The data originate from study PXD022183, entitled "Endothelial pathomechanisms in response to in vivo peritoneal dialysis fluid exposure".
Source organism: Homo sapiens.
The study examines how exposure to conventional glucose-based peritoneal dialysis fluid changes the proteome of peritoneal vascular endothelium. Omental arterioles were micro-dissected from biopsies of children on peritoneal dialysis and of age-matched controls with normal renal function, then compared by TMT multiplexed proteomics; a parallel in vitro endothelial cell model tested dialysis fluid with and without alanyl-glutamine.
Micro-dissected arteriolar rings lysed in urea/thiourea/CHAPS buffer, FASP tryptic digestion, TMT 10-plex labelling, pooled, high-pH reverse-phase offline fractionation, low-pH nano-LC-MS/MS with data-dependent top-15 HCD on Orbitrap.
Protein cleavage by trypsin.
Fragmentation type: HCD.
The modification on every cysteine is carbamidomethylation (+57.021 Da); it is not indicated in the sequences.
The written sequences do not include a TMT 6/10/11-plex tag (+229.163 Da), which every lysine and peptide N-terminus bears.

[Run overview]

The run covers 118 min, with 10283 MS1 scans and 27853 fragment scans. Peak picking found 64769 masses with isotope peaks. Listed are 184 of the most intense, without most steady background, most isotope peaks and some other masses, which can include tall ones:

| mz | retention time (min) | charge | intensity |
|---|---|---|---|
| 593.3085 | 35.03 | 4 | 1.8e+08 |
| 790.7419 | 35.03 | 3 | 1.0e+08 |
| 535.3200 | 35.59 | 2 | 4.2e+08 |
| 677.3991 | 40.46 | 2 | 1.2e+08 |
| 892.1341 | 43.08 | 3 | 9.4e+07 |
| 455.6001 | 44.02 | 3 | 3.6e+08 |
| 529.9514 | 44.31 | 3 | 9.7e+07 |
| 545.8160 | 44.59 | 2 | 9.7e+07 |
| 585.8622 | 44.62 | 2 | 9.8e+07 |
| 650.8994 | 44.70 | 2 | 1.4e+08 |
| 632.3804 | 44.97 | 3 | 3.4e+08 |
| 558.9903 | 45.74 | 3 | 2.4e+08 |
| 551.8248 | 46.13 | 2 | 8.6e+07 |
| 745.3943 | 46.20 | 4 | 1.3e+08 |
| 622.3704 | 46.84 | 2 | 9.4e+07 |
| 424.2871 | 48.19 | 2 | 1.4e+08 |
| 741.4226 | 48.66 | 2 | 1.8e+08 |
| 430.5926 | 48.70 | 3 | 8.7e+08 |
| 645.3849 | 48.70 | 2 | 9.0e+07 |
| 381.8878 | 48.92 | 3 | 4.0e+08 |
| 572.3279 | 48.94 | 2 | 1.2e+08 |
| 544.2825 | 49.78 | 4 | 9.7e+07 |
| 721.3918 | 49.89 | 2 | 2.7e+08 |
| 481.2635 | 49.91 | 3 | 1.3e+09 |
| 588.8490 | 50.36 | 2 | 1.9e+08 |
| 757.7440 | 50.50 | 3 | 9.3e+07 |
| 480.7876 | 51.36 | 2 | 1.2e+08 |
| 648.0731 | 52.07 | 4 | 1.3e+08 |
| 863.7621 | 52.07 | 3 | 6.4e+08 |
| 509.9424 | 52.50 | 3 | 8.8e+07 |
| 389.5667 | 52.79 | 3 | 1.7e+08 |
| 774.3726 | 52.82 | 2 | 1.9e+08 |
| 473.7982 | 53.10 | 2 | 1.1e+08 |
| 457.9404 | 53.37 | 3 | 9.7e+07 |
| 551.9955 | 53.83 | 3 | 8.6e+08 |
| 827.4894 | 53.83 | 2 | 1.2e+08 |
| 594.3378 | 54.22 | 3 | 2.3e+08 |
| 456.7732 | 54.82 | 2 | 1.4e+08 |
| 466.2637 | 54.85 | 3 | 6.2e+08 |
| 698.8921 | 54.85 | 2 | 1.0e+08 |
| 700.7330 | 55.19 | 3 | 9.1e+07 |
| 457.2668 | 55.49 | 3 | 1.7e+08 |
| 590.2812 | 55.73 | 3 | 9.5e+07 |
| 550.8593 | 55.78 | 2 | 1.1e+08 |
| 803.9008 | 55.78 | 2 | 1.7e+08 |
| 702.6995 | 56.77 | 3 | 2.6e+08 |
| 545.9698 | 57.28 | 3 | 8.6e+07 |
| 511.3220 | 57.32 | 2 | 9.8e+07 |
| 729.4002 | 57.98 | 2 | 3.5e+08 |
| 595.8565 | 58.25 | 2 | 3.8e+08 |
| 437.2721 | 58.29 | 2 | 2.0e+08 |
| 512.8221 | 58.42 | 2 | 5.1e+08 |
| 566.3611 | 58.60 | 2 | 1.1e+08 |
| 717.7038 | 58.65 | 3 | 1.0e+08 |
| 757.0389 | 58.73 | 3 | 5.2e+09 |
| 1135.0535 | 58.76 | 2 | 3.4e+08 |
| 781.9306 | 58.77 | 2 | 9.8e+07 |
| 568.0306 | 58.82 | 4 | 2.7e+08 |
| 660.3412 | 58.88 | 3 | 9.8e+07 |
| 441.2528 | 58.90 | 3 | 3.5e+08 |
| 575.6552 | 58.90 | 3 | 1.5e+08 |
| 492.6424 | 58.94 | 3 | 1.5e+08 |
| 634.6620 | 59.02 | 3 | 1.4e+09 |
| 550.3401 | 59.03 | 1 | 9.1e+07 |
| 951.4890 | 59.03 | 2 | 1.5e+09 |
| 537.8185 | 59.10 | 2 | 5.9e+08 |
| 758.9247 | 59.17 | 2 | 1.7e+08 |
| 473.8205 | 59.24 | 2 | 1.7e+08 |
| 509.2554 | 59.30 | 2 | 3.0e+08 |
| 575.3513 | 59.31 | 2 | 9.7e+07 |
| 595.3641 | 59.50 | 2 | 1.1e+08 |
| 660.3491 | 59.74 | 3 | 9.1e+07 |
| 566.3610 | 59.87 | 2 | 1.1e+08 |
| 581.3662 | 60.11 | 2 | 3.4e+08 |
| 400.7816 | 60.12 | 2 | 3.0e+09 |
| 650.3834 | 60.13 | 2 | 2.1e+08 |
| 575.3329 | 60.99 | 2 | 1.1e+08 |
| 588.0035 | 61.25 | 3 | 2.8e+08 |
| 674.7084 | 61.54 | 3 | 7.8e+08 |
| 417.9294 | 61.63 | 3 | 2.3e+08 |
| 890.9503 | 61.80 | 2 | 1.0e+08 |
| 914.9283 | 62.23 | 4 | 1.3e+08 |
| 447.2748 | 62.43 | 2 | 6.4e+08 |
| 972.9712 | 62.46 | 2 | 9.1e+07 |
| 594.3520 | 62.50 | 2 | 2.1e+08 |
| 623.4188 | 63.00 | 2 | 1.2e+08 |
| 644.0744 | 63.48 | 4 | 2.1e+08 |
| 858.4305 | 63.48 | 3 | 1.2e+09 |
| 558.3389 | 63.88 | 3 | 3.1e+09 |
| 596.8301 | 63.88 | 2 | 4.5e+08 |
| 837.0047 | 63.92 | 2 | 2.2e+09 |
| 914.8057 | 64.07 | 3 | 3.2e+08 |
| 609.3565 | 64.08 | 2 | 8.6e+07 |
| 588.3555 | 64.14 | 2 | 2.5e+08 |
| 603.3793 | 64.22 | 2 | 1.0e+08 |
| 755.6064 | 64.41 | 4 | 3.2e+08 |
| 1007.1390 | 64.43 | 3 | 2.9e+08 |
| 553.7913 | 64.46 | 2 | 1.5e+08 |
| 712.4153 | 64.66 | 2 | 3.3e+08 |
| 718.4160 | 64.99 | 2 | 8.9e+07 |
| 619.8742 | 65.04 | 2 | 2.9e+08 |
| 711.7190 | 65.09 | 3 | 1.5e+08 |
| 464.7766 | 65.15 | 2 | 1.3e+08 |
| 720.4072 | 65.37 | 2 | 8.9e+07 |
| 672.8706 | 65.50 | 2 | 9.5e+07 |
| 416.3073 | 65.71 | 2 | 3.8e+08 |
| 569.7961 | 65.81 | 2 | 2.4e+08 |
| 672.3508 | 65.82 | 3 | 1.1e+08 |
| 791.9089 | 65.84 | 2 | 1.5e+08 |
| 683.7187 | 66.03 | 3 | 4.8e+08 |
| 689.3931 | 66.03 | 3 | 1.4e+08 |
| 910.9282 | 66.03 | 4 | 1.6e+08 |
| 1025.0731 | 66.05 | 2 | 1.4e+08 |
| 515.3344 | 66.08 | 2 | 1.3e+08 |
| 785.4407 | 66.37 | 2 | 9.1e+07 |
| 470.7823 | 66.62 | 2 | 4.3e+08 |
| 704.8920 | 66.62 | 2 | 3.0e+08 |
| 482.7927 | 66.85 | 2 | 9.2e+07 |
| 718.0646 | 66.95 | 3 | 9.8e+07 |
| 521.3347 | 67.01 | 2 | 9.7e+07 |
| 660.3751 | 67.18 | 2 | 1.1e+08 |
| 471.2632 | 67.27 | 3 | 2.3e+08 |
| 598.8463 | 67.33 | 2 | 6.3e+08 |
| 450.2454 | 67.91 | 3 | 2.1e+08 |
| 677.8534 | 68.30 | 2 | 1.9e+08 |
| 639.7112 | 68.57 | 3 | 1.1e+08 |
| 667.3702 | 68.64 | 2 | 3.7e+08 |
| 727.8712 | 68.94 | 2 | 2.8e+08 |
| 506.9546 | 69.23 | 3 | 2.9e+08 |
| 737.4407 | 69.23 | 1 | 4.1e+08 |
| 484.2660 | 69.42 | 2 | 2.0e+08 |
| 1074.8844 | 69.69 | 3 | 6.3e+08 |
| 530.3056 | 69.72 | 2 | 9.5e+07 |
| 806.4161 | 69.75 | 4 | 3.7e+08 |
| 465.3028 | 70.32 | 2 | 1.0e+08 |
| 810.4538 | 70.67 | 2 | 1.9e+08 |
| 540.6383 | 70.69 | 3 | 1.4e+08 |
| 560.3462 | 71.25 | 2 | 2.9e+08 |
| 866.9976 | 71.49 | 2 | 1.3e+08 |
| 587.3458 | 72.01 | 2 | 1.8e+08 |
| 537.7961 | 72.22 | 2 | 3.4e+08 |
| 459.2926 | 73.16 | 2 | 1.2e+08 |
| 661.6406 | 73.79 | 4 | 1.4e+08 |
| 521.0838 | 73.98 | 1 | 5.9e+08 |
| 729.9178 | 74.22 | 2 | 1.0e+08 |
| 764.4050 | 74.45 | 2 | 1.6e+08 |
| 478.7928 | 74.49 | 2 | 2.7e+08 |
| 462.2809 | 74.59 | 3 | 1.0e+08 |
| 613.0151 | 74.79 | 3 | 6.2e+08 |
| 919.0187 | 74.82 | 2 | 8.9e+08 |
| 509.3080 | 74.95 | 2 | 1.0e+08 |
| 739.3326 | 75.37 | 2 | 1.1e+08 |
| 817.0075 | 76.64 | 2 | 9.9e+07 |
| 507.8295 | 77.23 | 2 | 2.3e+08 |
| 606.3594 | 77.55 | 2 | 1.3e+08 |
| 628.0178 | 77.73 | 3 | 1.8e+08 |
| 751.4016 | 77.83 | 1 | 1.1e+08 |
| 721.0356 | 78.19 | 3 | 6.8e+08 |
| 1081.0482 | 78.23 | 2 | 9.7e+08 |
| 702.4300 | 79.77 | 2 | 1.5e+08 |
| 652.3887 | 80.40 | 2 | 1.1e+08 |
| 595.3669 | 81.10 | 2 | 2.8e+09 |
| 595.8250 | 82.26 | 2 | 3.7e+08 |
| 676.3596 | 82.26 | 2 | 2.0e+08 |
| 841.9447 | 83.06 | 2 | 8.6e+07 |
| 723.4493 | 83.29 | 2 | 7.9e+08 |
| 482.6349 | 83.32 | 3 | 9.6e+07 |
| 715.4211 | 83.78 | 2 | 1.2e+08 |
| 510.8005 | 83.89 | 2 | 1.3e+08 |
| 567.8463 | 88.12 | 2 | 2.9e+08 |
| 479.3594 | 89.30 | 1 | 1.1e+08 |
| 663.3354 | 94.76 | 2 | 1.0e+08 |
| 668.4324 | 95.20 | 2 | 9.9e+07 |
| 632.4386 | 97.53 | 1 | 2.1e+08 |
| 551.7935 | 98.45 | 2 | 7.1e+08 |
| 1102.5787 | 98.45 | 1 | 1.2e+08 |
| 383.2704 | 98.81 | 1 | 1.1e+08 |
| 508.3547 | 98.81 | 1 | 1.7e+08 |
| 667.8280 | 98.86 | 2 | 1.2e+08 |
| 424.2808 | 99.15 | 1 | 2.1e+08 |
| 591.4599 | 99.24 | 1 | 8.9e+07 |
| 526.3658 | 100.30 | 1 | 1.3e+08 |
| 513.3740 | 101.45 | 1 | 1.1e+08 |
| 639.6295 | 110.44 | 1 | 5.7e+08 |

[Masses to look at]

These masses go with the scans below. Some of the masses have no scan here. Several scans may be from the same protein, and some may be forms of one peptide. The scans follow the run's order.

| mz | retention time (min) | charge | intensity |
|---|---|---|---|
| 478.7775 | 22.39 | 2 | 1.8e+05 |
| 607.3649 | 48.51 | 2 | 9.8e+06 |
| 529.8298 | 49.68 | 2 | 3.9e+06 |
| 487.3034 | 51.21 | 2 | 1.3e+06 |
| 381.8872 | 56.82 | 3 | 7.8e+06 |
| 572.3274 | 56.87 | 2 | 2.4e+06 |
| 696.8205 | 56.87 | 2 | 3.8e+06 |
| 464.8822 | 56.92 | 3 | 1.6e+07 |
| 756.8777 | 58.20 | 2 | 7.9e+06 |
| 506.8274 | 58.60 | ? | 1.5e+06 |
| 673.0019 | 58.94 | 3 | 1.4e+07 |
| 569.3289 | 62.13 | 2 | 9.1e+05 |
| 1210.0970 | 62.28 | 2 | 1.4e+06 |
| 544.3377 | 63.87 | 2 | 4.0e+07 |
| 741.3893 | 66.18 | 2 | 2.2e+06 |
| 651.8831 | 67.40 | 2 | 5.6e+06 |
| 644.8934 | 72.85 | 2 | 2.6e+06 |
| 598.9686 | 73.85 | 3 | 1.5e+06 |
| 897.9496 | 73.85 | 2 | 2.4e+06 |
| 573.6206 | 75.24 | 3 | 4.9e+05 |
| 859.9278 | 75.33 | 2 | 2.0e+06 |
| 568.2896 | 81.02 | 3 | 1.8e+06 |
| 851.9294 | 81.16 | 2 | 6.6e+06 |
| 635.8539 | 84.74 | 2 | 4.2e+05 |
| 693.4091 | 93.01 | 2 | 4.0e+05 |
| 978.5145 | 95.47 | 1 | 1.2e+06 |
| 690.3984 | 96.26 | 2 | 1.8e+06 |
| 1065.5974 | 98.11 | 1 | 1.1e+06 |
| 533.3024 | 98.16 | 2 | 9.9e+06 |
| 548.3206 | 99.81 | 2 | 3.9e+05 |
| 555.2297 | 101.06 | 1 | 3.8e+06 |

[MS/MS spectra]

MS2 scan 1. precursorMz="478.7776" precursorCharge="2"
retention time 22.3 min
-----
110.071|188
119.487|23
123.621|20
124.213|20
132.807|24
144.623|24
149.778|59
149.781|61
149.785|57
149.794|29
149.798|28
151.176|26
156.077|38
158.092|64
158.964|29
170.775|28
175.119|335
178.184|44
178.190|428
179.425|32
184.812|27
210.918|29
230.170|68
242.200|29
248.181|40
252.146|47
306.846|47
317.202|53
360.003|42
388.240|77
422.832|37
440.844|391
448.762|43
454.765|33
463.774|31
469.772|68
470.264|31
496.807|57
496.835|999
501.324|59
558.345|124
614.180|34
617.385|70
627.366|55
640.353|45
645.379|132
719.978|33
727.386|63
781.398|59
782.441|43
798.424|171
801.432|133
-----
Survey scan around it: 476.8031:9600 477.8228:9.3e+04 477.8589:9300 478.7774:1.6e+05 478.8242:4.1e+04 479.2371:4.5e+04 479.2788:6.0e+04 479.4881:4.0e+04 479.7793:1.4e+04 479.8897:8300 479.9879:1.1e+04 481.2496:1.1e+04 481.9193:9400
Interpreted peaks:
* 110.071 = imm H
* 158.092 = y1-17
* 175.119 = y1
* 230.170 = intact tag
* 317.202 = b1
* 388.240 = b2
* 469.772 = parent-18(2+)
* 470.264 = parent-17(2+)
* 501.324 = b3
* 558.345 = b4
* 617.385 = a5
* 627.366 = b5-18
* 640.353 = y6
* 645.379 = b5
* 782.441 = b6
Likeliest peptide: SALGSHR
Posterior probability: 98%
Protein: Aldo-keto reductase family 1 member C1 (AKR1C1, Q04828) (or a close relative)

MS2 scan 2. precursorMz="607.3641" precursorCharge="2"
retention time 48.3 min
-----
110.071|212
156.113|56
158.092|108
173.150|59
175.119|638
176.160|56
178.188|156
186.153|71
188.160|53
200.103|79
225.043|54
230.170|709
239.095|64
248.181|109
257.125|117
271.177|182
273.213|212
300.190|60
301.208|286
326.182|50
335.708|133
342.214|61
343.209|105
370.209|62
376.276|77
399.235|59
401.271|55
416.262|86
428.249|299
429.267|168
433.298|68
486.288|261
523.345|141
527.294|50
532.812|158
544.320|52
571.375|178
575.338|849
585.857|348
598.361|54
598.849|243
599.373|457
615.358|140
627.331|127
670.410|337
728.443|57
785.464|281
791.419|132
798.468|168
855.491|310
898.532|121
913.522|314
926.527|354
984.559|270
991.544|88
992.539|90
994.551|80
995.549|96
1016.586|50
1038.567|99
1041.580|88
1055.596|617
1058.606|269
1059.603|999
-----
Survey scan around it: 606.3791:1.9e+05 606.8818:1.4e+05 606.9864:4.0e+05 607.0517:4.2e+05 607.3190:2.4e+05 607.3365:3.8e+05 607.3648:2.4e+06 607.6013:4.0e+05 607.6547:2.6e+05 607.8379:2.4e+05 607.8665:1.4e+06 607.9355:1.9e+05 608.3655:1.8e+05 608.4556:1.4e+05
Interpreted peaks:
* 158.092 = y1-17
* 175.119 = y1
* 230.170 = intact tag
* 257.125 = internal AQG
* 271.177 = y2-17
* 273.213 = a1
* 301.208 = b1
* 342.214 = y3-17
* 370.209 = internal QGIA
* 399.235 = y4-17
* 401.271 = a2
* 416.262 = y4
* 429.267 = b2
* 486.288 = b3
* 527.294 = y5-17
* 544.320 = y5
* 571.375 = a4
* 598.361 = parent-18(2+)
* 598.849 = parent-17(2+)
* 599.373 = b4
* 615.358 = y6
* 670.410 = b5
* 728.443 = y7
* 785.464 = y8
* 798.468 = b6
* 855.491 = b7
* 898.532 = a8
* 913.522 = y9
* 926.527 = b8
Likeliest peptide: AQGIAQGAIR
Posterior probability: 99%
Protein: Laminin subunit beta-2 (LAMB2, P55268)

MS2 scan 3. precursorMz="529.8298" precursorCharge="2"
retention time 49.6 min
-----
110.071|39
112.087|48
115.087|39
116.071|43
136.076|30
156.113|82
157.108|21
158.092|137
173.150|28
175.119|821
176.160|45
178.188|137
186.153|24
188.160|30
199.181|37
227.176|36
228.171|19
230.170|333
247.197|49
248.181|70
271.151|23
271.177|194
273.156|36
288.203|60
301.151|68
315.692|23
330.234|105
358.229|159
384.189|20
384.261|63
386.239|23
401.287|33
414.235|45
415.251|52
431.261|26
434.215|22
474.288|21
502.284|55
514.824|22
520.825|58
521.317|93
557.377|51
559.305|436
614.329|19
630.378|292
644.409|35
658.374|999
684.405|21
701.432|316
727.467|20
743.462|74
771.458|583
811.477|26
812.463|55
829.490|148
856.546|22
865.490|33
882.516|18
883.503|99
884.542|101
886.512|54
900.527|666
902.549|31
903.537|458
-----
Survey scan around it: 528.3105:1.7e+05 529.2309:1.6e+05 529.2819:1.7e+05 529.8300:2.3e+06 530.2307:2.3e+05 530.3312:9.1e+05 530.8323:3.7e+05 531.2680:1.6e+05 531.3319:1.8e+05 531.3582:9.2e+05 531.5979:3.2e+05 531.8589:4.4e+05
Interpreted peaks:
* 112.087 = imm R-17
* 157.108 = y1-18
* 158.092 = y1-17
* 175.119 = y1
* 199.181 = internal IL-28
* 227.176 = internal IL
* 230.170 = intact tag
* 271.177 = y2-17
* 288.203 = y2
* 301.151 = internal GSGV
* 330.234 = a1
* 358.229 = b1
* 384.261 = y3-17
* 401.287 = y3
* 415.251 = b2
* 474.288 = a3
* 502.284 = b3
* 520.825 = parent-18(2+)
* 521.317 = parent-17(2+)
* 557.377 = y5
* 559.305 = b4
* 630.378 = a5
* 644.409 = y6
* 658.374 = b5
* 684.405 = y7-17
* 701.432 = y7
* 743.462 = a6
* 771.458 = b6
* 856.546 = a7
* 884.542 = b7
Likeliest peptide: QGSGVILR
Posterior probability: 99%
Protein: Adapter molecule crk (CRK, P46108)

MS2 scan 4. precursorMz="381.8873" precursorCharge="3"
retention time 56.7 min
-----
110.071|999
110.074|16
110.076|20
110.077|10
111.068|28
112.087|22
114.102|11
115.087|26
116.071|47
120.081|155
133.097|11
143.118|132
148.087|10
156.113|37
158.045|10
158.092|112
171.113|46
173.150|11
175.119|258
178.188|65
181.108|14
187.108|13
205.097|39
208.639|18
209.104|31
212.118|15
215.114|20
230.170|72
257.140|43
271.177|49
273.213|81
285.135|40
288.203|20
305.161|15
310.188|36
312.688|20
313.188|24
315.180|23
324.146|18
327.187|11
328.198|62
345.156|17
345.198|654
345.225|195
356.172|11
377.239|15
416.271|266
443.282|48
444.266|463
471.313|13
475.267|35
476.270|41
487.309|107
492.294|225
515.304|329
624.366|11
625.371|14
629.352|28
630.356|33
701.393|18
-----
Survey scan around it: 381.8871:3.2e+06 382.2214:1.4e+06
Interpreted peaks:
* 110.071 = imm H
* 112.087 = imm R-17
* 120.081 = imm F
* 143.118 = internal VA-28
* 158.092 = y1-17
* 171.113 = internal VA
* 175.119 = y1
* 181.108 = internal AH-28
* 205.097 = internal FG
* 209.104 = internal AH
* 230.170 = intact tag
* 257.140 = internal HF-28
* 271.177 = y2-17
* 285.135 = internal HF
* 288.203 = y2
* 315.180 = y5(2+)
* 328.198 = y3-17
* 345.198 = b1
* 345.225 = y3
* 356.172 = internal AHF
* 416.271 = a2
* 444.266 = b2
* 475.267 = y4-17
* 476.270 = b7-18(2+)
* 487.309 = a3
* 492.294 = y4
* 515.304 = b3
* 629.352 = y5
Likeliest peptide: DVAHFGIR
Posterior probability: 99%
Protein: Retinol dehydrogenase 5 (RDH5, Q92781)

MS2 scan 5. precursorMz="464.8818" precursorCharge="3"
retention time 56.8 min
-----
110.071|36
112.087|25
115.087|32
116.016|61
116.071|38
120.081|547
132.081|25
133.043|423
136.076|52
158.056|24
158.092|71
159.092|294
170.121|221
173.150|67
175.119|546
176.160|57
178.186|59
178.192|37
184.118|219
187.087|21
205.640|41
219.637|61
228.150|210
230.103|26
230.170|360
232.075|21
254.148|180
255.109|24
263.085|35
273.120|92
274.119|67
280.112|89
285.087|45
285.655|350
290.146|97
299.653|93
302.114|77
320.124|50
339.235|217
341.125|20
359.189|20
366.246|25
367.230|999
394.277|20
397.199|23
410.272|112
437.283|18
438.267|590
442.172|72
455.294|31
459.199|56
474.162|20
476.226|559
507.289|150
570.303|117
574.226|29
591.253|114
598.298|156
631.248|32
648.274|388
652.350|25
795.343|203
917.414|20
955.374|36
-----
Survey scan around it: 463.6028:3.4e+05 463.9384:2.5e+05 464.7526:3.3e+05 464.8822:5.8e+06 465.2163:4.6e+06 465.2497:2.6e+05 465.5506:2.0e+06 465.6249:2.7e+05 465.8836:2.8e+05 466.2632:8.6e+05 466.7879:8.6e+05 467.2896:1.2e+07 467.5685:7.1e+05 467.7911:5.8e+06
Interpreted peaks:
* 110.071 = imm H
* 112.087 = imm R-17
* 120.081 = imm F
* 133.043 = imm C(cam)
* 158.092 = y1-17
* 159.092 = imm W
* 175.119 = y1
* 184.118 = b1(2+)
* 219.637 = b2(2+)
* 230.103 = y3-17(2+)
* 230.170 = intact tag
* 232.075 = internal AC
* 273.120 = y2-17
* 274.119 = internal DW-28
* 290.146 = y2
* 299.653 = b3(2+)
* 302.114 = internal DW
* 320.124 = internal FGD
* 339.235 = a1
* 367.230 = b1
* 410.272 = a2
* 438.267 = b2
* 474.162 = internal GDWD
* 476.226 = y3
* 570.303 = a3
* 574.226 = y4-17
* 591.253 = y4
* 598.298 = b3
* 631.248 = y5-17
* 648.274 = y5
* 795.343 = y6
* 917.414 = b6
* 955.374 = y7
Likeliest peptide: HACFGDWDR
Posterior probability: 99%
Protein: Laminin subunit beta-2 (LAMB2, P55268)

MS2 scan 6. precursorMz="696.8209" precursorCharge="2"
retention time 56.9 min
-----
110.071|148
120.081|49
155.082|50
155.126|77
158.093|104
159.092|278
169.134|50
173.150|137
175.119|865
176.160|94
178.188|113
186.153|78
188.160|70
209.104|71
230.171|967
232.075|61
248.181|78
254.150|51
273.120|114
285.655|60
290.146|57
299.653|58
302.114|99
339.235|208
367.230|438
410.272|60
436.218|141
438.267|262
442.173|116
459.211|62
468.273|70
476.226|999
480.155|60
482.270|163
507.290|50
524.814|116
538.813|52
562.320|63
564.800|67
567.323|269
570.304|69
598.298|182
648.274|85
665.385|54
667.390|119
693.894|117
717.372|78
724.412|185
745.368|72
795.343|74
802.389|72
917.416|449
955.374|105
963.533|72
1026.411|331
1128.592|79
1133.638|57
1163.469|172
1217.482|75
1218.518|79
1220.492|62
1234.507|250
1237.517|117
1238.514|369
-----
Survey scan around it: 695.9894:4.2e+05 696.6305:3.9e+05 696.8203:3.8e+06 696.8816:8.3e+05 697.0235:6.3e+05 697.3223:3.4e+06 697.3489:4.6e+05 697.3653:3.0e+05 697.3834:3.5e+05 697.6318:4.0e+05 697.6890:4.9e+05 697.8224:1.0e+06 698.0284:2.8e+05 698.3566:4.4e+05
Same neutral mass as scan 5, at another charge and at about the same time. The peaks in common include that scan's b3, b6, y1, y2, y3, y5, y6 and y7.
Interpreted peaks:
* 110.071 = imm H
* 120.081 = imm F
* 158.093 = y1-17
* 159.092 = imm W
* 175.119 = y1
* 230.171 = intact tag
* 232.075 = internal AC
* 273.120 = y2-17
* 290.146 = y2
* 302.114 = internal DW
* 339.235 = a1
* 367.230 = b1
* 410.272 = a2
* 438.267 = b2
* 459.211 = b6(2+)
* 476.226 = y3
* 480.155 = internal CFGD
* 570.304 = a3
* 598.298 = b3
* 648.274 = y5
* 717.372 = a4
* 745.368 = b4
* 795.343 = y6
* 802.389 = b5
* 917.416 = b6
* 955.374 = y7
* 1026.411 = y8
* 1218.518 = b8
Likeliest peptide: HACFGDWDR
Posterior probability: 99%
Protein: Laminin subunit beta-2 (LAMB2, P55268)

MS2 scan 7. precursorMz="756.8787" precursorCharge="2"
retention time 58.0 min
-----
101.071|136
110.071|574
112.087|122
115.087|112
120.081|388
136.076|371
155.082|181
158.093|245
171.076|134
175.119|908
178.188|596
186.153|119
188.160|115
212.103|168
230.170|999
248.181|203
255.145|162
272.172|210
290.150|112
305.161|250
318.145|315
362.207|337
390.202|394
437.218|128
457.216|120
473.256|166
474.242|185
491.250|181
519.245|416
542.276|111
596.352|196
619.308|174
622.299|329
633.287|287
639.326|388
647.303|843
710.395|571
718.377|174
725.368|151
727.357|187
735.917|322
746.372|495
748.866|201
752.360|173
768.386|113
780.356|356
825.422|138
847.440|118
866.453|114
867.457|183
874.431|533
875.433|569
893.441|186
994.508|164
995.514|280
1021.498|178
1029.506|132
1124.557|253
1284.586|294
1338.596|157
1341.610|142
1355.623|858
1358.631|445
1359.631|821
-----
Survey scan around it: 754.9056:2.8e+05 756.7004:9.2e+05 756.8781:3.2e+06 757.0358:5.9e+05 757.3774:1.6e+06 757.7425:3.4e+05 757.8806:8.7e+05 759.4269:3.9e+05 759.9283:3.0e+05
Interpreted peaks:
* 101.071 = imm Q
* 112.087 = imm R-17
* 120.081 = imm F
* 136.076 = imm Y
* 158.093 = y1-17
* 175.119 = y1
* 230.170 = intact tag
* 305.161 = y2-17
* 318.145 = internal PGY
* 362.207 = a1
* 390.202 = b1
* 491.250 = a2
* 519.245 = b2
* 542.276 = y4
* 619.308 = a3
* 622.299 = y5-17
* 639.326 = y5
* 647.303 = b3
* 718.377 = a4
* 746.372 = b4
* 866.453 = y7
* 874.431 = b5
* 875.433 = b5 isotope
* 994.508 = y8
Likeliest peptide: CEQVQPGYFR
Posterior probability: 99%
Protein: Laminin subunit beta-2 (LAMB2, P55268)

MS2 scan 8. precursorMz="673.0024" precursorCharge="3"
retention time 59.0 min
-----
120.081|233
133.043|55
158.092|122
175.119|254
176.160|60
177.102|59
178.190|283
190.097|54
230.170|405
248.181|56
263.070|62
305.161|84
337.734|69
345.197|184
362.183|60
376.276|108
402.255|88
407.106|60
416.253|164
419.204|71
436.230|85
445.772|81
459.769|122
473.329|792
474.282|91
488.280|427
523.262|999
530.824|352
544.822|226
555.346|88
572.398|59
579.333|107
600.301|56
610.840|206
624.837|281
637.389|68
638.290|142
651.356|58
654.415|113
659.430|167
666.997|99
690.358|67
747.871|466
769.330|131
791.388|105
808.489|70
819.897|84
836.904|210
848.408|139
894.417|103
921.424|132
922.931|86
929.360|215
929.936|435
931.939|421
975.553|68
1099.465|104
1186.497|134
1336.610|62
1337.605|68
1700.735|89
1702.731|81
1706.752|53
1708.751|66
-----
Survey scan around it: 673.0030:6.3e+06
Interpreted peaks:
* 120.081 = imm F
* 133.043 = imm C(cam)
* 158.092 = y1-17
* 175.119 = y1
* 230.170 = intact tag
* 305.161 = y2-17
* 345.197 = b1
* 362.183 = y3-17
* 407.106 = internal CMD
* 416.253 = b3(2+)
* 419.204 = y4-17
* 436.230 = y4
* 459.769 = b4(2+)
* 488.280 = b5(2+)
* 523.262 = y5
* 544.822 = b6(2+)
* 624.837 = b7(2+)
* 638.290 = y6
* 666.997 = parent-18(3+)
* 690.358 = b8(2+)
* 747.871 = b9(2+)
* 769.330 = y7
* 791.388 = b10(2+)
* 819.897 = b11(2+)
* 836.904 = y13(2+)
* 848.408 = b12(2+)
* 929.360 = y8
* 975.553 = b5
* 1099.465 = y10
* 1186.497 = y11
Likeliest peptide: DKESGICMDSGGFR
Posterior probability: 99%
Protein: Secernin-2 (SCRN2, Q96FV2)

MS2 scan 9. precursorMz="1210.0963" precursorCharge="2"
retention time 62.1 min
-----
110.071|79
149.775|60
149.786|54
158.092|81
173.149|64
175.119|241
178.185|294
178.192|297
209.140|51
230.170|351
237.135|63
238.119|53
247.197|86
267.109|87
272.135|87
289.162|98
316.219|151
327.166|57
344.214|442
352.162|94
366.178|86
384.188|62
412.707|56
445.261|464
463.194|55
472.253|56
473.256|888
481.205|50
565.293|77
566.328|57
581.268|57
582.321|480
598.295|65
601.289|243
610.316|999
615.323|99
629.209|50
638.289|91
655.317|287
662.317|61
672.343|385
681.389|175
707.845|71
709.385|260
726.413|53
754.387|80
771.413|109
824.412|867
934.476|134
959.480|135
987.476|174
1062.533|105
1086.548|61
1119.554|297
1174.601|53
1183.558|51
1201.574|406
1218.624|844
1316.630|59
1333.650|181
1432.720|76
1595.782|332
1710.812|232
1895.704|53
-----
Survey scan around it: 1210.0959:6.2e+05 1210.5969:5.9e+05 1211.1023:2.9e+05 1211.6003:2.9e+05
Interpreted peaks:
* 110.071 = imm H
* 158.092 = y1-17
* 175.119 = y1
* 209.140 = internal HV-28
* 230.170 = intact tag
* 237.135 = internal HV
* 267.109 = internal EH
* 272.135 = y2-17
* 289.162 = y2
* 316.219 = a1
* 327.166 = internal PTQ
* 344.214 = b1
* 352.162 = internal HVD
* 366.178 = internal EHV
* 384.188 = internal GPTQ
* 445.261 = a2
* 473.256 = b2
* 481.205 = internal EHVD
* 582.321 = a3
* 598.295 = y5-17
* 610.316 = b3
* 615.323 = y5
* 655.317 = y6-17
* 672.343 = y6
* 681.389 = a4
* 707.845 = b11(2+)
* 709.385 = b4
* 754.387 = y7-17
* 771.413 = y7
* 824.412 = b5
* 934.476 = y8
* 959.480 = a6
* 987.476 = b6
* 1062.533 = y10
* 1086.548 = b7
* 1119.554 = y11
* 1183.558 = b8-18
* 1201.574 = b8
* 1218.624 = y12
* 1316.630 = y13-17
* 1333.650 = y13
* 1432.720 = y14
* 1595.782 = y15
* 1710.812 = y16
Likeliest peptide: NEHVDYVDVGGAYVGPTQNR
Posterior probability: 99%
Protein: Amine oxidase [flavin-containing] A (MAOA, P21397)

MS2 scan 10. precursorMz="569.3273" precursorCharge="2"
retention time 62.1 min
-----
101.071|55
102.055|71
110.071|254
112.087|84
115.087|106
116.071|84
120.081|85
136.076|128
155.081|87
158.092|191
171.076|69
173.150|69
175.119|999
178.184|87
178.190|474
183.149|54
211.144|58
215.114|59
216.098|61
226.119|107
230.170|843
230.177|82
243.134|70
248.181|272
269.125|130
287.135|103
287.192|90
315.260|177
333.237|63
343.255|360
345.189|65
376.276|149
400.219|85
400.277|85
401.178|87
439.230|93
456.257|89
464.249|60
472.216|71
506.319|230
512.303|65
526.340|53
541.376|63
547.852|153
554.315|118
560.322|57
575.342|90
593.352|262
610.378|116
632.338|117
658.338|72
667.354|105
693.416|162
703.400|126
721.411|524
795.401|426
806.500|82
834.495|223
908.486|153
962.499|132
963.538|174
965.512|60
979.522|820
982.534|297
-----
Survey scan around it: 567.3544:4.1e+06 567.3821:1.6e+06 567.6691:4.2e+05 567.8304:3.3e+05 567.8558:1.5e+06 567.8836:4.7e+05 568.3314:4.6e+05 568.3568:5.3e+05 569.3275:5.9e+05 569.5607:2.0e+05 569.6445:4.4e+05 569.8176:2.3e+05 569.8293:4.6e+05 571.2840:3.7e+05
Interpreted peaks:
* 101.071 = imm Q
* 102.055 = imm E
* 112.087 = imm R-17
* 136.076 = imm Y
* 158.092 = y1-17
* 175.119 = y1
* 230.170 = intact tag
* 287.135 = y2-17
* 315.260 = a1
* 343.255 = b1
* 400.219 = y3-17
* 506.319 = b2
* 560.322 = parent-18(2+)
* 575.342 = b3-18
* 593.352 = b3
* 632.338 = y5
* 693.416 = a4
* 703.400 = b4-18
* 721.411 = b4
* 795.401 = y6
* 806.500 = a5
* 834.495 = b5
* 963.538 = b6
Likeliest peptide: LYSQLER
Posterior probability: 98%
Protein: Isoform 3 of Tropomyosin alpha-3 chain (TPM3, P06753-3) (or a close relative)

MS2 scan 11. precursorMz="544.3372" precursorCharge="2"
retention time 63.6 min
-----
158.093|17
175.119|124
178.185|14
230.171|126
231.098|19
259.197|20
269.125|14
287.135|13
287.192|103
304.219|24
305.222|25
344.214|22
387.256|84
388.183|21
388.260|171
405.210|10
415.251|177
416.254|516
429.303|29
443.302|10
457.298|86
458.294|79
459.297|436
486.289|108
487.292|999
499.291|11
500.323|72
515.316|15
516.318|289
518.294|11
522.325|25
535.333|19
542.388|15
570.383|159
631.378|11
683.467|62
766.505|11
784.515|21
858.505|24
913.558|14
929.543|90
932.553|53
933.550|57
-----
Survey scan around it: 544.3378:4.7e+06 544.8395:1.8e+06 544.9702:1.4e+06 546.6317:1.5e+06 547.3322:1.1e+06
Interpreted peaks:
* 158.093 = y1-17
* 175.119 = y1
* 230.171 = intact tag
* 259.197 = a1
* 287.135 = y2-17
* 287.192 = b1
* 344.214 = b2
* 388.183 = y3-17
* 405.210 = y3
* 429.303 = a3
* 457.298 = b3
* 518.294 = y4
* 535.333 = parent-18(2+)
* 542.388 = a4
* 570.383 = b4
* 631.378 = y5
* 683.467 = b5
* 766.505 = b6-18
* 784.515 = b6
* 913.558 = b7
Likeliest peptide: GGILITER
Posterior probability: 99%
Protein: DNA mismatch repair protein Msh2 (MSH2, P43246)

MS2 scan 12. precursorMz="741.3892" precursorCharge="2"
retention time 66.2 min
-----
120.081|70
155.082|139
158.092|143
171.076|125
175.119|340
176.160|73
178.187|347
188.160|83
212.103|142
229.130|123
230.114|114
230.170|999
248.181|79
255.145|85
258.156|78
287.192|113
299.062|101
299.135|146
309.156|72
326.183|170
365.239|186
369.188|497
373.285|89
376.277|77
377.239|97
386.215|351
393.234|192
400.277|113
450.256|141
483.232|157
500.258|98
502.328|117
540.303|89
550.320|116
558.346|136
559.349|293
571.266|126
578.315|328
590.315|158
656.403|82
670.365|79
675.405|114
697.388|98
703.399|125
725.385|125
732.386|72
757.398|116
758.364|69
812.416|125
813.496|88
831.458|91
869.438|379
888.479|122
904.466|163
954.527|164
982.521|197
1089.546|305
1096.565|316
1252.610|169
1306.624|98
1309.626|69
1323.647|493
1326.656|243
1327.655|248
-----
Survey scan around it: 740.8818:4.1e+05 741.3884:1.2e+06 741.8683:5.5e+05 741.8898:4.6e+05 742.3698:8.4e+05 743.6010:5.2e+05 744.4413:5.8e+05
Interpreted peaks:
* 120.081 = imm F
* 155.082 = internal PG
* 158.092 = y1-17
* 175.119 = y1
* 212.103 = internal NP
* 230.170 = intact tag
* 365.239 = a1
* 369.188 = y4-17
* 386.215 = y4
* 393.234 = b1
* 450.256 = b2
* 483.232 = y5-17
* 500.258 = y5
* 550.320 = a3
* 578.315 = b3
* 670.365 = y7
* 697.388 = a4
* 725.385 = b4
* 732.386 = parent-18(2+)
* 757.398 = y8
* 812.416 = b5
* 869.438 = b6
* 904.466 = y9
* 954.527 = a7
* 982.521 = b7
* 1089.546 = y11
* 1096.565 = b8
Likeliest peptide: YGQFSGLNPGGR
Posterior probability: 99%
Protein: Serine/threonine-protein phosphatase PP1-alpha catalytic subunit (PPP1CA, P62136)

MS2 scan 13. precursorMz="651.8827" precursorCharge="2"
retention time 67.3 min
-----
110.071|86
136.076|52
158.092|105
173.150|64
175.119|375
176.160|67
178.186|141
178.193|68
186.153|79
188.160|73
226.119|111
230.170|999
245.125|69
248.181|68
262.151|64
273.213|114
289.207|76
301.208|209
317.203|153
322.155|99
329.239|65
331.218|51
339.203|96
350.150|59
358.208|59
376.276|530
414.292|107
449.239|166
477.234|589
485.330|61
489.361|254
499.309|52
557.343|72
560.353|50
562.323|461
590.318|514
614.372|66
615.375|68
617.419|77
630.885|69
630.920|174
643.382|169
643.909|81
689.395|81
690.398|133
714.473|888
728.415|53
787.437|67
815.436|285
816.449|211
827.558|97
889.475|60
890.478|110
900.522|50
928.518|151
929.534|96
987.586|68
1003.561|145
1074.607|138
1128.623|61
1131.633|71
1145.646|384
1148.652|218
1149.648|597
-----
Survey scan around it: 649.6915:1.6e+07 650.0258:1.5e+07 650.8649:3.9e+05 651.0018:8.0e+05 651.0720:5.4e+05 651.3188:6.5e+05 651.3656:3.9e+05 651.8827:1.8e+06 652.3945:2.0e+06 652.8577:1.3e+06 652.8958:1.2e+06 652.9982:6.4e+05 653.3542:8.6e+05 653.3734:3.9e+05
Interpreted peaks:
* 158.092 = y1-17
* 175.119 = y1
* 230.170 = intact tag
* 245.125 = y2-17
* 262.151 = y2
* 273.213 = a1
* 301.208 = b1
* 358.208 = y3-17
* 414.292 = b2
* 485.330 = b3
* 557.343 = y5-18
* 614.372 = b4
* 689.395 = y7
* 728.415 = b6
* 889.475 = y9
Likeliest peptide: ALAEGGSILSR
Posterior probability: 99%
Protein: Laminin subunit beta-2 (LAMB2, P55268)

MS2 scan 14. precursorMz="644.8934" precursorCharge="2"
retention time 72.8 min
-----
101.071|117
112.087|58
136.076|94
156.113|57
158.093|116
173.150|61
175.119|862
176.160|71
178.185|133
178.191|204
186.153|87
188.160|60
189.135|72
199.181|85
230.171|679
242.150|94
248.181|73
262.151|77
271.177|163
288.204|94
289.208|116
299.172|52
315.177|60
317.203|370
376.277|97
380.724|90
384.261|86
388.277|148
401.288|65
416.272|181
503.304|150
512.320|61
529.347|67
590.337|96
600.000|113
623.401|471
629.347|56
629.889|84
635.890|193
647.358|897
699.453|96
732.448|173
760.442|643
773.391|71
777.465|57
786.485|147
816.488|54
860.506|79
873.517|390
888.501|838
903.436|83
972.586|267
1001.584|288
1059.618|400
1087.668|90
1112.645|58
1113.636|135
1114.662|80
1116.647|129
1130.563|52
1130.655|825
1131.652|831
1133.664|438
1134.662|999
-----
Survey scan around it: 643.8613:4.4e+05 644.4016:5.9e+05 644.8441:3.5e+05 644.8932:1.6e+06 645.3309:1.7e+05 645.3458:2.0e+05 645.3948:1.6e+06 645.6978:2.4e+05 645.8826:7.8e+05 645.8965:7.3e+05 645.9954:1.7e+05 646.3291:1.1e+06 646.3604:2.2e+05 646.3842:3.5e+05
Interpreted peaks:
* 101.071 = imm Q
* 112.087 = imm R-17
* 158.093 = y1-17
* 175.119 = y1
* 230.171 = intact tag
* 242.150 = internal IQ
* 271.177 = y2-17
* 288.204 = y2
* 289.208 = a1
* 299.172 = internal GIQ
* 317.203 = b1
* 384.261 = y3-17
* 388.277 = a2
* 401.288 = y3
* 416.272 = b2
* 503.304 = b3
* 512.320 = y4-17
* 529.347 = y4
* 590.337 = b4
* 629.347 = b5-18
* 635.890 = parent-18(2+)
* 647.358 = b5
* 699.453 = y6
* 732.448 = a6
* 760.442 = b6
* 786.485 = y7
* 860.506 = a7
* 873.517 = y8
* 888.501 = b7
* 972.586 = y9
* 1001.584 = b8
* 1114.662 = b9
Likeliest peptide: SVSSGIQLIR
Posterior probability: 99%
Protein: Alanine aminotransferase 1 (GPT, P24298)

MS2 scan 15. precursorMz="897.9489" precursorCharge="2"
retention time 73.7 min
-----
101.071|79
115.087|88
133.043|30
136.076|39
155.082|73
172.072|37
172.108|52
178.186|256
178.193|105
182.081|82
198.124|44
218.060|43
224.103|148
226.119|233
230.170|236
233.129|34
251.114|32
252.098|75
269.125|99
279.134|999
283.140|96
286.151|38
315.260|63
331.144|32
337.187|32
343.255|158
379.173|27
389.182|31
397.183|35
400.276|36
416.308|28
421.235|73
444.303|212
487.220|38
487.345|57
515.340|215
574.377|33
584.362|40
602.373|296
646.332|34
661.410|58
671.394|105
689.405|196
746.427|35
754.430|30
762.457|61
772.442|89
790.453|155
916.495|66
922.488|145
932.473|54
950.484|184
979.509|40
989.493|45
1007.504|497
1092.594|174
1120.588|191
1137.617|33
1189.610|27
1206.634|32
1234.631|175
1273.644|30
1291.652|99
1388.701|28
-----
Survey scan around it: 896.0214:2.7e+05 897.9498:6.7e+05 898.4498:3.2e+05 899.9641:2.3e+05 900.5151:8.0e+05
Interpreted peaks:
* 101.071 = imm Q
* 133.043 = imm C(cam)
* 136.076 = imm Y
* 155.082 = internal GP
* 172.072 = internal NG
* 182.081 = y1
* 198.124 = internal PQ-28
* 218.060 = internal CG
* 226.119 = internal PQ
* 230.170 = intact tag
* 269.125 = internal NGP
* 279.134 = y2
* 283.140 = internal GPQ
* 315.260 = a1
* 331.144 = internal CGL
* 343.255 = b1
* 389.182 = y3-18
* 397.183 = internal NGPQ
* 416.308 = a2
* 444.303 = b2
* 487.220 = y4-17
* 487.345 = a3
* 515.340 = b3
* 574.377 = a4
* 584.362 = b4-18
* 602.373 = b4
* 661.410 = a5
* 671.394 = b5-18
* 689.405 = b5
* 762.457 = a6
* 772.442 = b6-18
* 790.453 = b6
* 922.488 = a7
* 932.473 = b7-18
* 950.484 = b7
* 979.509 = a8
* 989.493 = b8-18
* 1007.504 = b8
* 1092.594 = a9
* 1120.588 = b9
* 1206.634 = a10
* 1234.631 = b10
* 1273.644 = b11-18
* 1291.652 = b11
* 1388.701 = b12
Likeliest peptide: LTASSTCGLNGPQPY
Posterior probability: 99%
Protein: Laminin subunit beta-2 (LAMB2, P55268)

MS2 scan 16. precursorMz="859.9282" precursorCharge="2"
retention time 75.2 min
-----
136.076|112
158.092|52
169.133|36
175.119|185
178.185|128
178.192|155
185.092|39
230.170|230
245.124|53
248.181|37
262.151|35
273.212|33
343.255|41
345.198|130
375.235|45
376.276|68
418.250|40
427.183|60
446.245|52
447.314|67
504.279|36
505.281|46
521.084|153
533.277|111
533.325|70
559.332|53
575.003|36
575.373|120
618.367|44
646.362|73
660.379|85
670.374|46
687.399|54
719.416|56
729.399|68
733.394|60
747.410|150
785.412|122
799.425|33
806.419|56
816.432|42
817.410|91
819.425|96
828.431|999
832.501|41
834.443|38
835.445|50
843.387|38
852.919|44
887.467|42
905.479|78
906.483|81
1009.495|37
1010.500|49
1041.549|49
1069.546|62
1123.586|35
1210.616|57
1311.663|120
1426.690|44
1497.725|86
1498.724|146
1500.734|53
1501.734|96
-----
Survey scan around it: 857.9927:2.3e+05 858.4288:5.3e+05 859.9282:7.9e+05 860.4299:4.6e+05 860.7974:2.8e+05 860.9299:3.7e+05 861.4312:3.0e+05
Interpreted peaks:
* 136.076 = imm Y
* 158.092 = y1-17
* 175.119 = y1
* 230.170 = intact tag
* 245.124 = y2-17
* 262.151 = y2
* 345.198 = b1
* 375.235 = y3
* 418.250 = a2
* 446.245 = b2
* 504.279 = y4
* 505.281 = a3
* 533.277 = b3
* 618.367 = a4
* 646.362 = b4
* 733.394 = b5
* 816.432 = b6-18
* 834.443 = b6
* 887.467 = b7-18
* 905.479 = b7
* 906.483 = b7 isotope
* 1009.495 = y9-64
Likeliest peptide: DTSISTAYM[+15.9949]ELSR
Posterior probability: 99%
Protein: Immunoglobulin heavy variable 1-2 (IGHV1-2, P23083)

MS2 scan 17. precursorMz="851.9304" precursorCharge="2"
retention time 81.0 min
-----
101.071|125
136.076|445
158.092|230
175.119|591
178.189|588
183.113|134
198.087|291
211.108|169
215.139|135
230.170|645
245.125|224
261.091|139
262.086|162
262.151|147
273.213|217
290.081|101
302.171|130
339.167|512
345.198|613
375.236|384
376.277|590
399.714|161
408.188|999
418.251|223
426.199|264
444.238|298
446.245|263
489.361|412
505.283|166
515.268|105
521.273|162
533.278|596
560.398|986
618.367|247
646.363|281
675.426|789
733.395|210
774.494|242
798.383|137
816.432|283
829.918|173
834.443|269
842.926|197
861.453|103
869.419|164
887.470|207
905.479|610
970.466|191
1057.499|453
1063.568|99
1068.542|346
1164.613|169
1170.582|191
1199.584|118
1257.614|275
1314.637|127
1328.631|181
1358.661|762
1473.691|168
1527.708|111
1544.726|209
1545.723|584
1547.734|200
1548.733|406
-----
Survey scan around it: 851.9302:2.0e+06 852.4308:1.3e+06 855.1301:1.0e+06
Relative to scan 16, this peptide measures about 16.00 Da lighter. Shared peaks include that scan's b3, b4, b5, b6, b7, y1, y2 and y3.
Interpreted peaks:
* 136.076 = imm Y
* 158.092 = y1-17
* 175.119 = y1
* 230.170 = intact tag
* 245.125 = y2-17
* 261.091 = internal ME
* 262.151 = y2
* 302.171 = internal TSI
* 345.198 = b1
* 375.236 = y3
* 418.251 = a2
* 446.245 = b2
* 505.283 = a3
* 515.268 = b3-18
* 533.278 = b3
* 618.367 = a4
* 646.363 = b4
* 733.395 = b5
* 798.383 = y6
* 816.432 = b6-18
* 834.443 = b6
* 842.926 = parent-18(2+)
* 869.419 = y7
* 887.470 = b7-18
* 905.479 = b7
* 970.466 = y8
* 1057.499 = y9
* 1068.542 = b8
* 1170.582 = y10
* 1199.584 = b9
* 1257.614 = y11
* 1328.631 = b10
* 1358.661 = y12
Likeliest peptide: DTSISTAYMELSR
Posterior probability: 99%
Protein: Immunoglobulin heavy variable 1-2 (IGHV1-2, P23083)

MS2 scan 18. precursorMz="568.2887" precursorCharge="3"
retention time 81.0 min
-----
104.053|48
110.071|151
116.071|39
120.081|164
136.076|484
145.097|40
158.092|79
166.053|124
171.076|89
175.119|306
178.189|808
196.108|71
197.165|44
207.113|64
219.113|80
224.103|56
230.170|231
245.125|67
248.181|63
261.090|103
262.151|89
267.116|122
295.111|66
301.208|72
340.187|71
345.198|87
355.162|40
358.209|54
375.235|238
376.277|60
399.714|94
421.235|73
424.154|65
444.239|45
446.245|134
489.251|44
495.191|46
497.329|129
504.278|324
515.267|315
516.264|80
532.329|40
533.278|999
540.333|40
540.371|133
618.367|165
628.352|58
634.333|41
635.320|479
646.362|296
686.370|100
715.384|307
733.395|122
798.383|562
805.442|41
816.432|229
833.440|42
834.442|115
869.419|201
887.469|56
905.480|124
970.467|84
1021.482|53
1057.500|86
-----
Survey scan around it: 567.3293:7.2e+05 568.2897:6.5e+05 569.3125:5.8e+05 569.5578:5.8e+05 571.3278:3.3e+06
Same neutral mass as scan 17, at another charge and at about the same time. Shared peaks include scan 17's b7, y1, y2, y3, y6, y7, y8 and y9.
Interpreted peaks:
* 104.053 = imm M
* 136.076 = imm Y
* 158.092 = y1-17
* 175.119 = y1
* 230.170 = intact tag
* 245.125 = y2-17
* 261.090 = internal ME
* 262.151 = y2
* 267.116 = internal YM-28
* 295.111 = internal YM
* 345.198 = b1
* 358.209 = y3-17
* 375.235 = y3
* 424.154 = internal YME
* 446.245 = b2
* 495.191 = internal AYME
* 504.278 = y4
* 515.267 = b3-18
* 533.278 = b3
* 618.367 = a4
* 628.352 = b4-18
* 635.320 = y5
* 646.362 = b4
* 715.384 = b5-18
* 733.395 = b5
* 798.383 = y6
* 816.432 = b6-18
* 834.442 = b6
* 869.419 = y7
* 887.469 = b7-18
* 905.480 = b7
* 970.467 = y8
* 1057.500 = y9
Likeliest peptide: DTSISTAYMELSR
Posterior probability: 99%
Protein: Immunoglobulin heavy variable 1-2 (IGHV1-2, P23083)

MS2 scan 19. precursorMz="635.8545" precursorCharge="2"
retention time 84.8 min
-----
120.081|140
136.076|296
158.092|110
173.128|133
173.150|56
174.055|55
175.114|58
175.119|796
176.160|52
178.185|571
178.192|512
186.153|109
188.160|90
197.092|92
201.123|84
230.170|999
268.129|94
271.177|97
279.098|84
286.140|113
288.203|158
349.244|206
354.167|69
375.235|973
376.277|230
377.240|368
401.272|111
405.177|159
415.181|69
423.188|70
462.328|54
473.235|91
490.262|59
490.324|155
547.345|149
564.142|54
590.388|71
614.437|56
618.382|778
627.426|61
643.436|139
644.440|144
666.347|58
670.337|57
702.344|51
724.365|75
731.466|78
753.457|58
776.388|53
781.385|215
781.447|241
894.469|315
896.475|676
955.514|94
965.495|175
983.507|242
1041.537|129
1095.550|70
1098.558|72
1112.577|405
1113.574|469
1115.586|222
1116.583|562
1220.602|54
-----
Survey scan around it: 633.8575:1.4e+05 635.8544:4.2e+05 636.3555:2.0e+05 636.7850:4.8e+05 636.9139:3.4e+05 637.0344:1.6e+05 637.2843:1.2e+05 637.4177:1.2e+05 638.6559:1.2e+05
Interpreted peaks:
* 120.081 = imm F
* 136.076 = imm Y
* 158.092 = y1-17
* 173.128 = internal SI-28
* 175.119 = y1
* 201.123 = internal SI
* 230.170 = intact tag
* 271.177 = y2-17
* 279.098 = internal YD
* 288.203 = y2
* 349.244 = a1
* 375.235 = y3
* 377.240 = b1
* 462.328 = a2
* 473.235 = y4-17
* 490.262 = y4
* 490.324 = b2
* 547.345 = b3
* 590.388 = a4
* 618.382 = b4
* 724.365 = y6
* 781.385 = y7
* 781.447 = b5
* 894.469 = y8
* 896.475 = b6
* 955.514 = a7
* 965.495 = b7-18
* 983.507 = b7
Likeliest peptide: FLGAYDSIR
Posterior probability: 99%
Protein: Laminin subunit beta-2 (LAMB2, P55268)

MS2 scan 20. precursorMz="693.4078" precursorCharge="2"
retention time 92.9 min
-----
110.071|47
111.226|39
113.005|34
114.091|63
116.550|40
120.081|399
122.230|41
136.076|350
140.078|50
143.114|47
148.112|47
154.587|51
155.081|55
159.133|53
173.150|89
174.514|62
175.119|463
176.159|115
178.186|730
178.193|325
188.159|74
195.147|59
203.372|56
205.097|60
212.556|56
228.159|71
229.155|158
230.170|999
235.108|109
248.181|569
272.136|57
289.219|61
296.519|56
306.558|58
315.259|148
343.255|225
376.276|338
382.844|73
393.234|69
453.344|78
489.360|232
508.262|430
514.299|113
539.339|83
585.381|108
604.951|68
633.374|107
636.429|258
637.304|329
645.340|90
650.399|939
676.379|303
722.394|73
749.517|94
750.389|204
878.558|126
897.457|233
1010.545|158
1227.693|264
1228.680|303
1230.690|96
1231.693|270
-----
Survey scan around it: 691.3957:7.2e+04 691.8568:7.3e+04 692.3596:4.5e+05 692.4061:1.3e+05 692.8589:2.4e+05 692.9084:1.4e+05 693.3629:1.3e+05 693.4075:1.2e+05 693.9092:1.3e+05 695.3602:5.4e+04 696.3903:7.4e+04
Interpreted peaks:
* 120.081 = imm F
* 136.076 = imm Y
* 230.170 = intact tag
* 376.276 = y1
* 393.234 = b1
* 489.360 = y2
* 508.262 = b2
* 636.429 = y3
* 637.304 = b3
* 722.394 = a4
* 749.517 = y4
* 750.389 = b4
* 878.558 = y5
* 897.457 = b5
* 1010.545 = b6
Likeliest peptide: YDEIFLK
Posterior probability: 99%
Protein: Epidermal growth factor receptor substrate 15 (EPS15, P42566)

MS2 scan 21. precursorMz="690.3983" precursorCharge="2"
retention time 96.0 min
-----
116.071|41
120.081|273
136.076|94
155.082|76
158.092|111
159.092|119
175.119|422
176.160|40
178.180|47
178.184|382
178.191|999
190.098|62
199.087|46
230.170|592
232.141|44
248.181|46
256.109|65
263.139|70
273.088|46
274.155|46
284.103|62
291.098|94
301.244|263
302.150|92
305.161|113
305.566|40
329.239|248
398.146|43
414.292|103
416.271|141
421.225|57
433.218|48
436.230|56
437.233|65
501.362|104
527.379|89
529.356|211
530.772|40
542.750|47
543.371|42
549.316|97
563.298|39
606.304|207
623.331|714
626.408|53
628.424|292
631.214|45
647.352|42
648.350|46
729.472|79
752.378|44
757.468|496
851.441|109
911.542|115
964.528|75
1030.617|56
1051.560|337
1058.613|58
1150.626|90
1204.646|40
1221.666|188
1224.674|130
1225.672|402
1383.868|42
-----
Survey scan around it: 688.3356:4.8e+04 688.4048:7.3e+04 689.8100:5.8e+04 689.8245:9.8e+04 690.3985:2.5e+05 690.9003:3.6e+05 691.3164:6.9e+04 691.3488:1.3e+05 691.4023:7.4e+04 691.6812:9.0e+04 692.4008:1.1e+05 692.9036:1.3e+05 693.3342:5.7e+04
Interpreted peaks:
* 120.081 = imm F
* 155.082 = internal PG
* 158.092 = y1-17
* 175.119 = y1
* 230.170 = intact tag
* 301.244 = a1
* 302.150 = internal PGF
* 305.161 = y2-17
* 329.239 = b1
* 416.271 = b2
* 501.362 = a3
* 529.356 = b3
* 606.304 = y5-17
* 623.331 = y5
* 628.424 = b4
* 729.472 = a5
* 752.378 = y6
* 757.468 = b5
* 851.441 = y7
* 911.542 = b7
* 964.528 = y8
* 1030.617 = a8
* 1051.560 = y9
* 1058.613 = b8
Likeliest peptide: VSIVEPGFFR
Posterior probability: 99%
Protein: Retinol dehydrogenase 5 (RDH5, Q92781)

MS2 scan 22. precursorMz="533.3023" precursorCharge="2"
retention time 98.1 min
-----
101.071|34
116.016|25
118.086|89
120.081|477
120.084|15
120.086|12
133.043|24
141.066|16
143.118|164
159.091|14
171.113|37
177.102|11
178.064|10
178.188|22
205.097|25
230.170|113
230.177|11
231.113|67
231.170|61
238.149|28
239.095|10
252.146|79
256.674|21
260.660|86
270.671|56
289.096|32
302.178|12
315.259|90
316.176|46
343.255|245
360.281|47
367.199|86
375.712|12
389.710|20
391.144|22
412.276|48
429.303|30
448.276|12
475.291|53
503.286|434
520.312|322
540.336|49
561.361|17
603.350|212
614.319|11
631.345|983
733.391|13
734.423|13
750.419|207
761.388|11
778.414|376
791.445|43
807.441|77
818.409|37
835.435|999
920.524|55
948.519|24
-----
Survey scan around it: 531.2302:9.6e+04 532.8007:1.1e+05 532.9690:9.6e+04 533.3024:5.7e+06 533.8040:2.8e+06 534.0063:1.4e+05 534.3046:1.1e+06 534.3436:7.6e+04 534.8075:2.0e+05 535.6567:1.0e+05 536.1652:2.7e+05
Interpreted peaks:
* 101.071 = imm Q
* 118.086 = y1
* 120.081 = imm F
* 133.043 = imm C(cam)
* 143.118 = internal GI-28
* 171.113 = internal GI
* 177.102 = internal FG-28
* 205.097 = internal FG
* 230.170 = intact tag
* 231.170 = y2
* 289.096 = internal CQ
* 315.259 = a1
* 343.255 = b1
* 475.291 = a2
* 503.286 = b2
* 603.350 = a3
* 614.319 = b3-17
* 631.345 = b3
* 750.419 = a4
* 761.388 = b4-17
* 778.414 = b4
* 807.441 = a5
* 818.409 = b5-17
* 835.435 = b5
* 920.524 = a6
* 948.519 = b6
Likeliest peptide: ICQFGIV
Posterior probability: 99%
Protein: Tetranectin (CLEC3B, P05452)

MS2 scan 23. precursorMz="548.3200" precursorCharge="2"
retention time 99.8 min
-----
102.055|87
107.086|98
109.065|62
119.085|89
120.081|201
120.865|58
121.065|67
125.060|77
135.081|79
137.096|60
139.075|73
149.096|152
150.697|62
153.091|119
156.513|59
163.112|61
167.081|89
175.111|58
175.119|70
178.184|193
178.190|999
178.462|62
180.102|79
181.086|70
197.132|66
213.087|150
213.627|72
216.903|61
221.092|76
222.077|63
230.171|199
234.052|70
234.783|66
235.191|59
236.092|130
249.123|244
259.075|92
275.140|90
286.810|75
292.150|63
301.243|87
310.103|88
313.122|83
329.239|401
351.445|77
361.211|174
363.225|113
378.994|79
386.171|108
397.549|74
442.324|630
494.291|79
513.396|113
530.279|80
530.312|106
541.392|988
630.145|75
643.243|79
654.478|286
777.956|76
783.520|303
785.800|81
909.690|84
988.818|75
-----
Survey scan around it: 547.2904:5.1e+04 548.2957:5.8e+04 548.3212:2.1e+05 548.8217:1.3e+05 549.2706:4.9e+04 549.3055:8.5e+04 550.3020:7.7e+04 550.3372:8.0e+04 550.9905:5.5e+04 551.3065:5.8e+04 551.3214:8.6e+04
Interpreted peaks:
* 102.055 = imm E
* 120.081 = imm F
* 230.171 = intact tag
* 249.123 = y2-64
* 301.243 = a1
* 313.122 = y2
* 329.239 = b1
* 442.324 = b2
* 513.396 = a3
* 541.392 = b3
* 654.478 = b4
* 783.520 = b5
Likeliest peptide: VLVLEM[+15.9949]F
Posterior probability: 95%
Protein: Laminin subunit beta-2 (LAMB2, P55268)

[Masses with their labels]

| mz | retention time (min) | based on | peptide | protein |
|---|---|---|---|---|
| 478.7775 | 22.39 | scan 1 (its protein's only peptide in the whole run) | SALGSHR | AKR1C1 (or a close relative) (rests on one peptide) |
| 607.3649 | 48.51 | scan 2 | AQGIAQGAIR | LAMB2 |
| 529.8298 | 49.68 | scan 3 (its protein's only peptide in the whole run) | QGSGVILR | CRK (rests on one peptide) |
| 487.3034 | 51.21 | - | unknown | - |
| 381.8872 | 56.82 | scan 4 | DVAHFGIR | RDH5 |
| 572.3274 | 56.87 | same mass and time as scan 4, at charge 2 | DVAHFGIR | RDH5 |
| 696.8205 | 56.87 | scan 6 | HACFGDWDR | LAMB2 |
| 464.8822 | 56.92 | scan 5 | HACFGDWDR | LAMB2 |
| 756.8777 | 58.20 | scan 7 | CEQVQPGYFR | LAMB2 |
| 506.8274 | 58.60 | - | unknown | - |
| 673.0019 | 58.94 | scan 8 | DKESGICMDSGGFR | SCRN2 |
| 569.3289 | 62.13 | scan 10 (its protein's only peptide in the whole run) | LYSQLER | TPM3 (or a close relative) (rests on one peptide) |
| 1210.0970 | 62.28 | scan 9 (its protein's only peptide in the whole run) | NEHVDYVDVGGAYVGPTQNR | MAOA (rests on one peptide) |
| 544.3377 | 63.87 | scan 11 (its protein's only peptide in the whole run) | GGILITER | MSH2 (rests on one peptide) |
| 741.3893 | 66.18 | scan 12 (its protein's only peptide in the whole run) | YGQFSGLNPGGR | PPP1CA (rests on one peptide) |
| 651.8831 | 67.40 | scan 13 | ALAEGGSILSR | LAMB2 |
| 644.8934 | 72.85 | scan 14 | SVSSGIQLIR | GPT |
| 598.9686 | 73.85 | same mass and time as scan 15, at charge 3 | LTASSTCGLNGPQPY | LAMB2 |
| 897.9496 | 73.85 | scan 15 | LTASSTCGLNGPQPY | LAMB2 |
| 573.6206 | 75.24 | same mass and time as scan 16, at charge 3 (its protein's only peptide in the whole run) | DTSISTAYM[+15.9949]ELSR | IGHV1-2 (rests on one peptide) |
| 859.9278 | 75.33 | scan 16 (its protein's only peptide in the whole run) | DTSISTAYM[+15.9949]ELSR | IGHV1-2 (rests on one peptide) |
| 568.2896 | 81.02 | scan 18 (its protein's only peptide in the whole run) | DTSISTAYMELSR | IGHV1-2 (rests on one peptide) |
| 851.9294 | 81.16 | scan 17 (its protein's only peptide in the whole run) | DTSISTAYMELSR | IGHV1-2 (rests on one peptide) |
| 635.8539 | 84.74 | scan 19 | FLGAYDSIR | LAMB2 |
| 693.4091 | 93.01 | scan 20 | YDEIFLK | EPS15 |
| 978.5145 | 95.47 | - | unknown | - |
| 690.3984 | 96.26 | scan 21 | VSIVEPGFFR | RDH5 |
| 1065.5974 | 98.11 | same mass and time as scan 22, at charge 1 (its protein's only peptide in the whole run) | ICQFGIV | CLEC3B (rests on one peptide) |
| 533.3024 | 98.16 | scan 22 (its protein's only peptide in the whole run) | ICQFGIV | CLEC3B (rests on one peptide) |
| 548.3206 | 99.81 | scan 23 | VLVLEM[+15.9949]F | LAMB2 |
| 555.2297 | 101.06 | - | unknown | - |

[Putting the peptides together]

- Scans 2, 5, 6, 7, 13, 15, 19 and 23: 7 peptides of Laminin subunit beta-2 (LAMB2, P55268). These scans cover residues 62-76, 552-561, 724-730, 1191-1199, 1326-1334, 1466-1476 and 1617-1626 of its 1798 residues.
- Scans 4 and 21: 2 peptides of Retinol dehydrogenase 5 (RDH5, Q92781). These scans cover residues 192-209 of its 318 residues.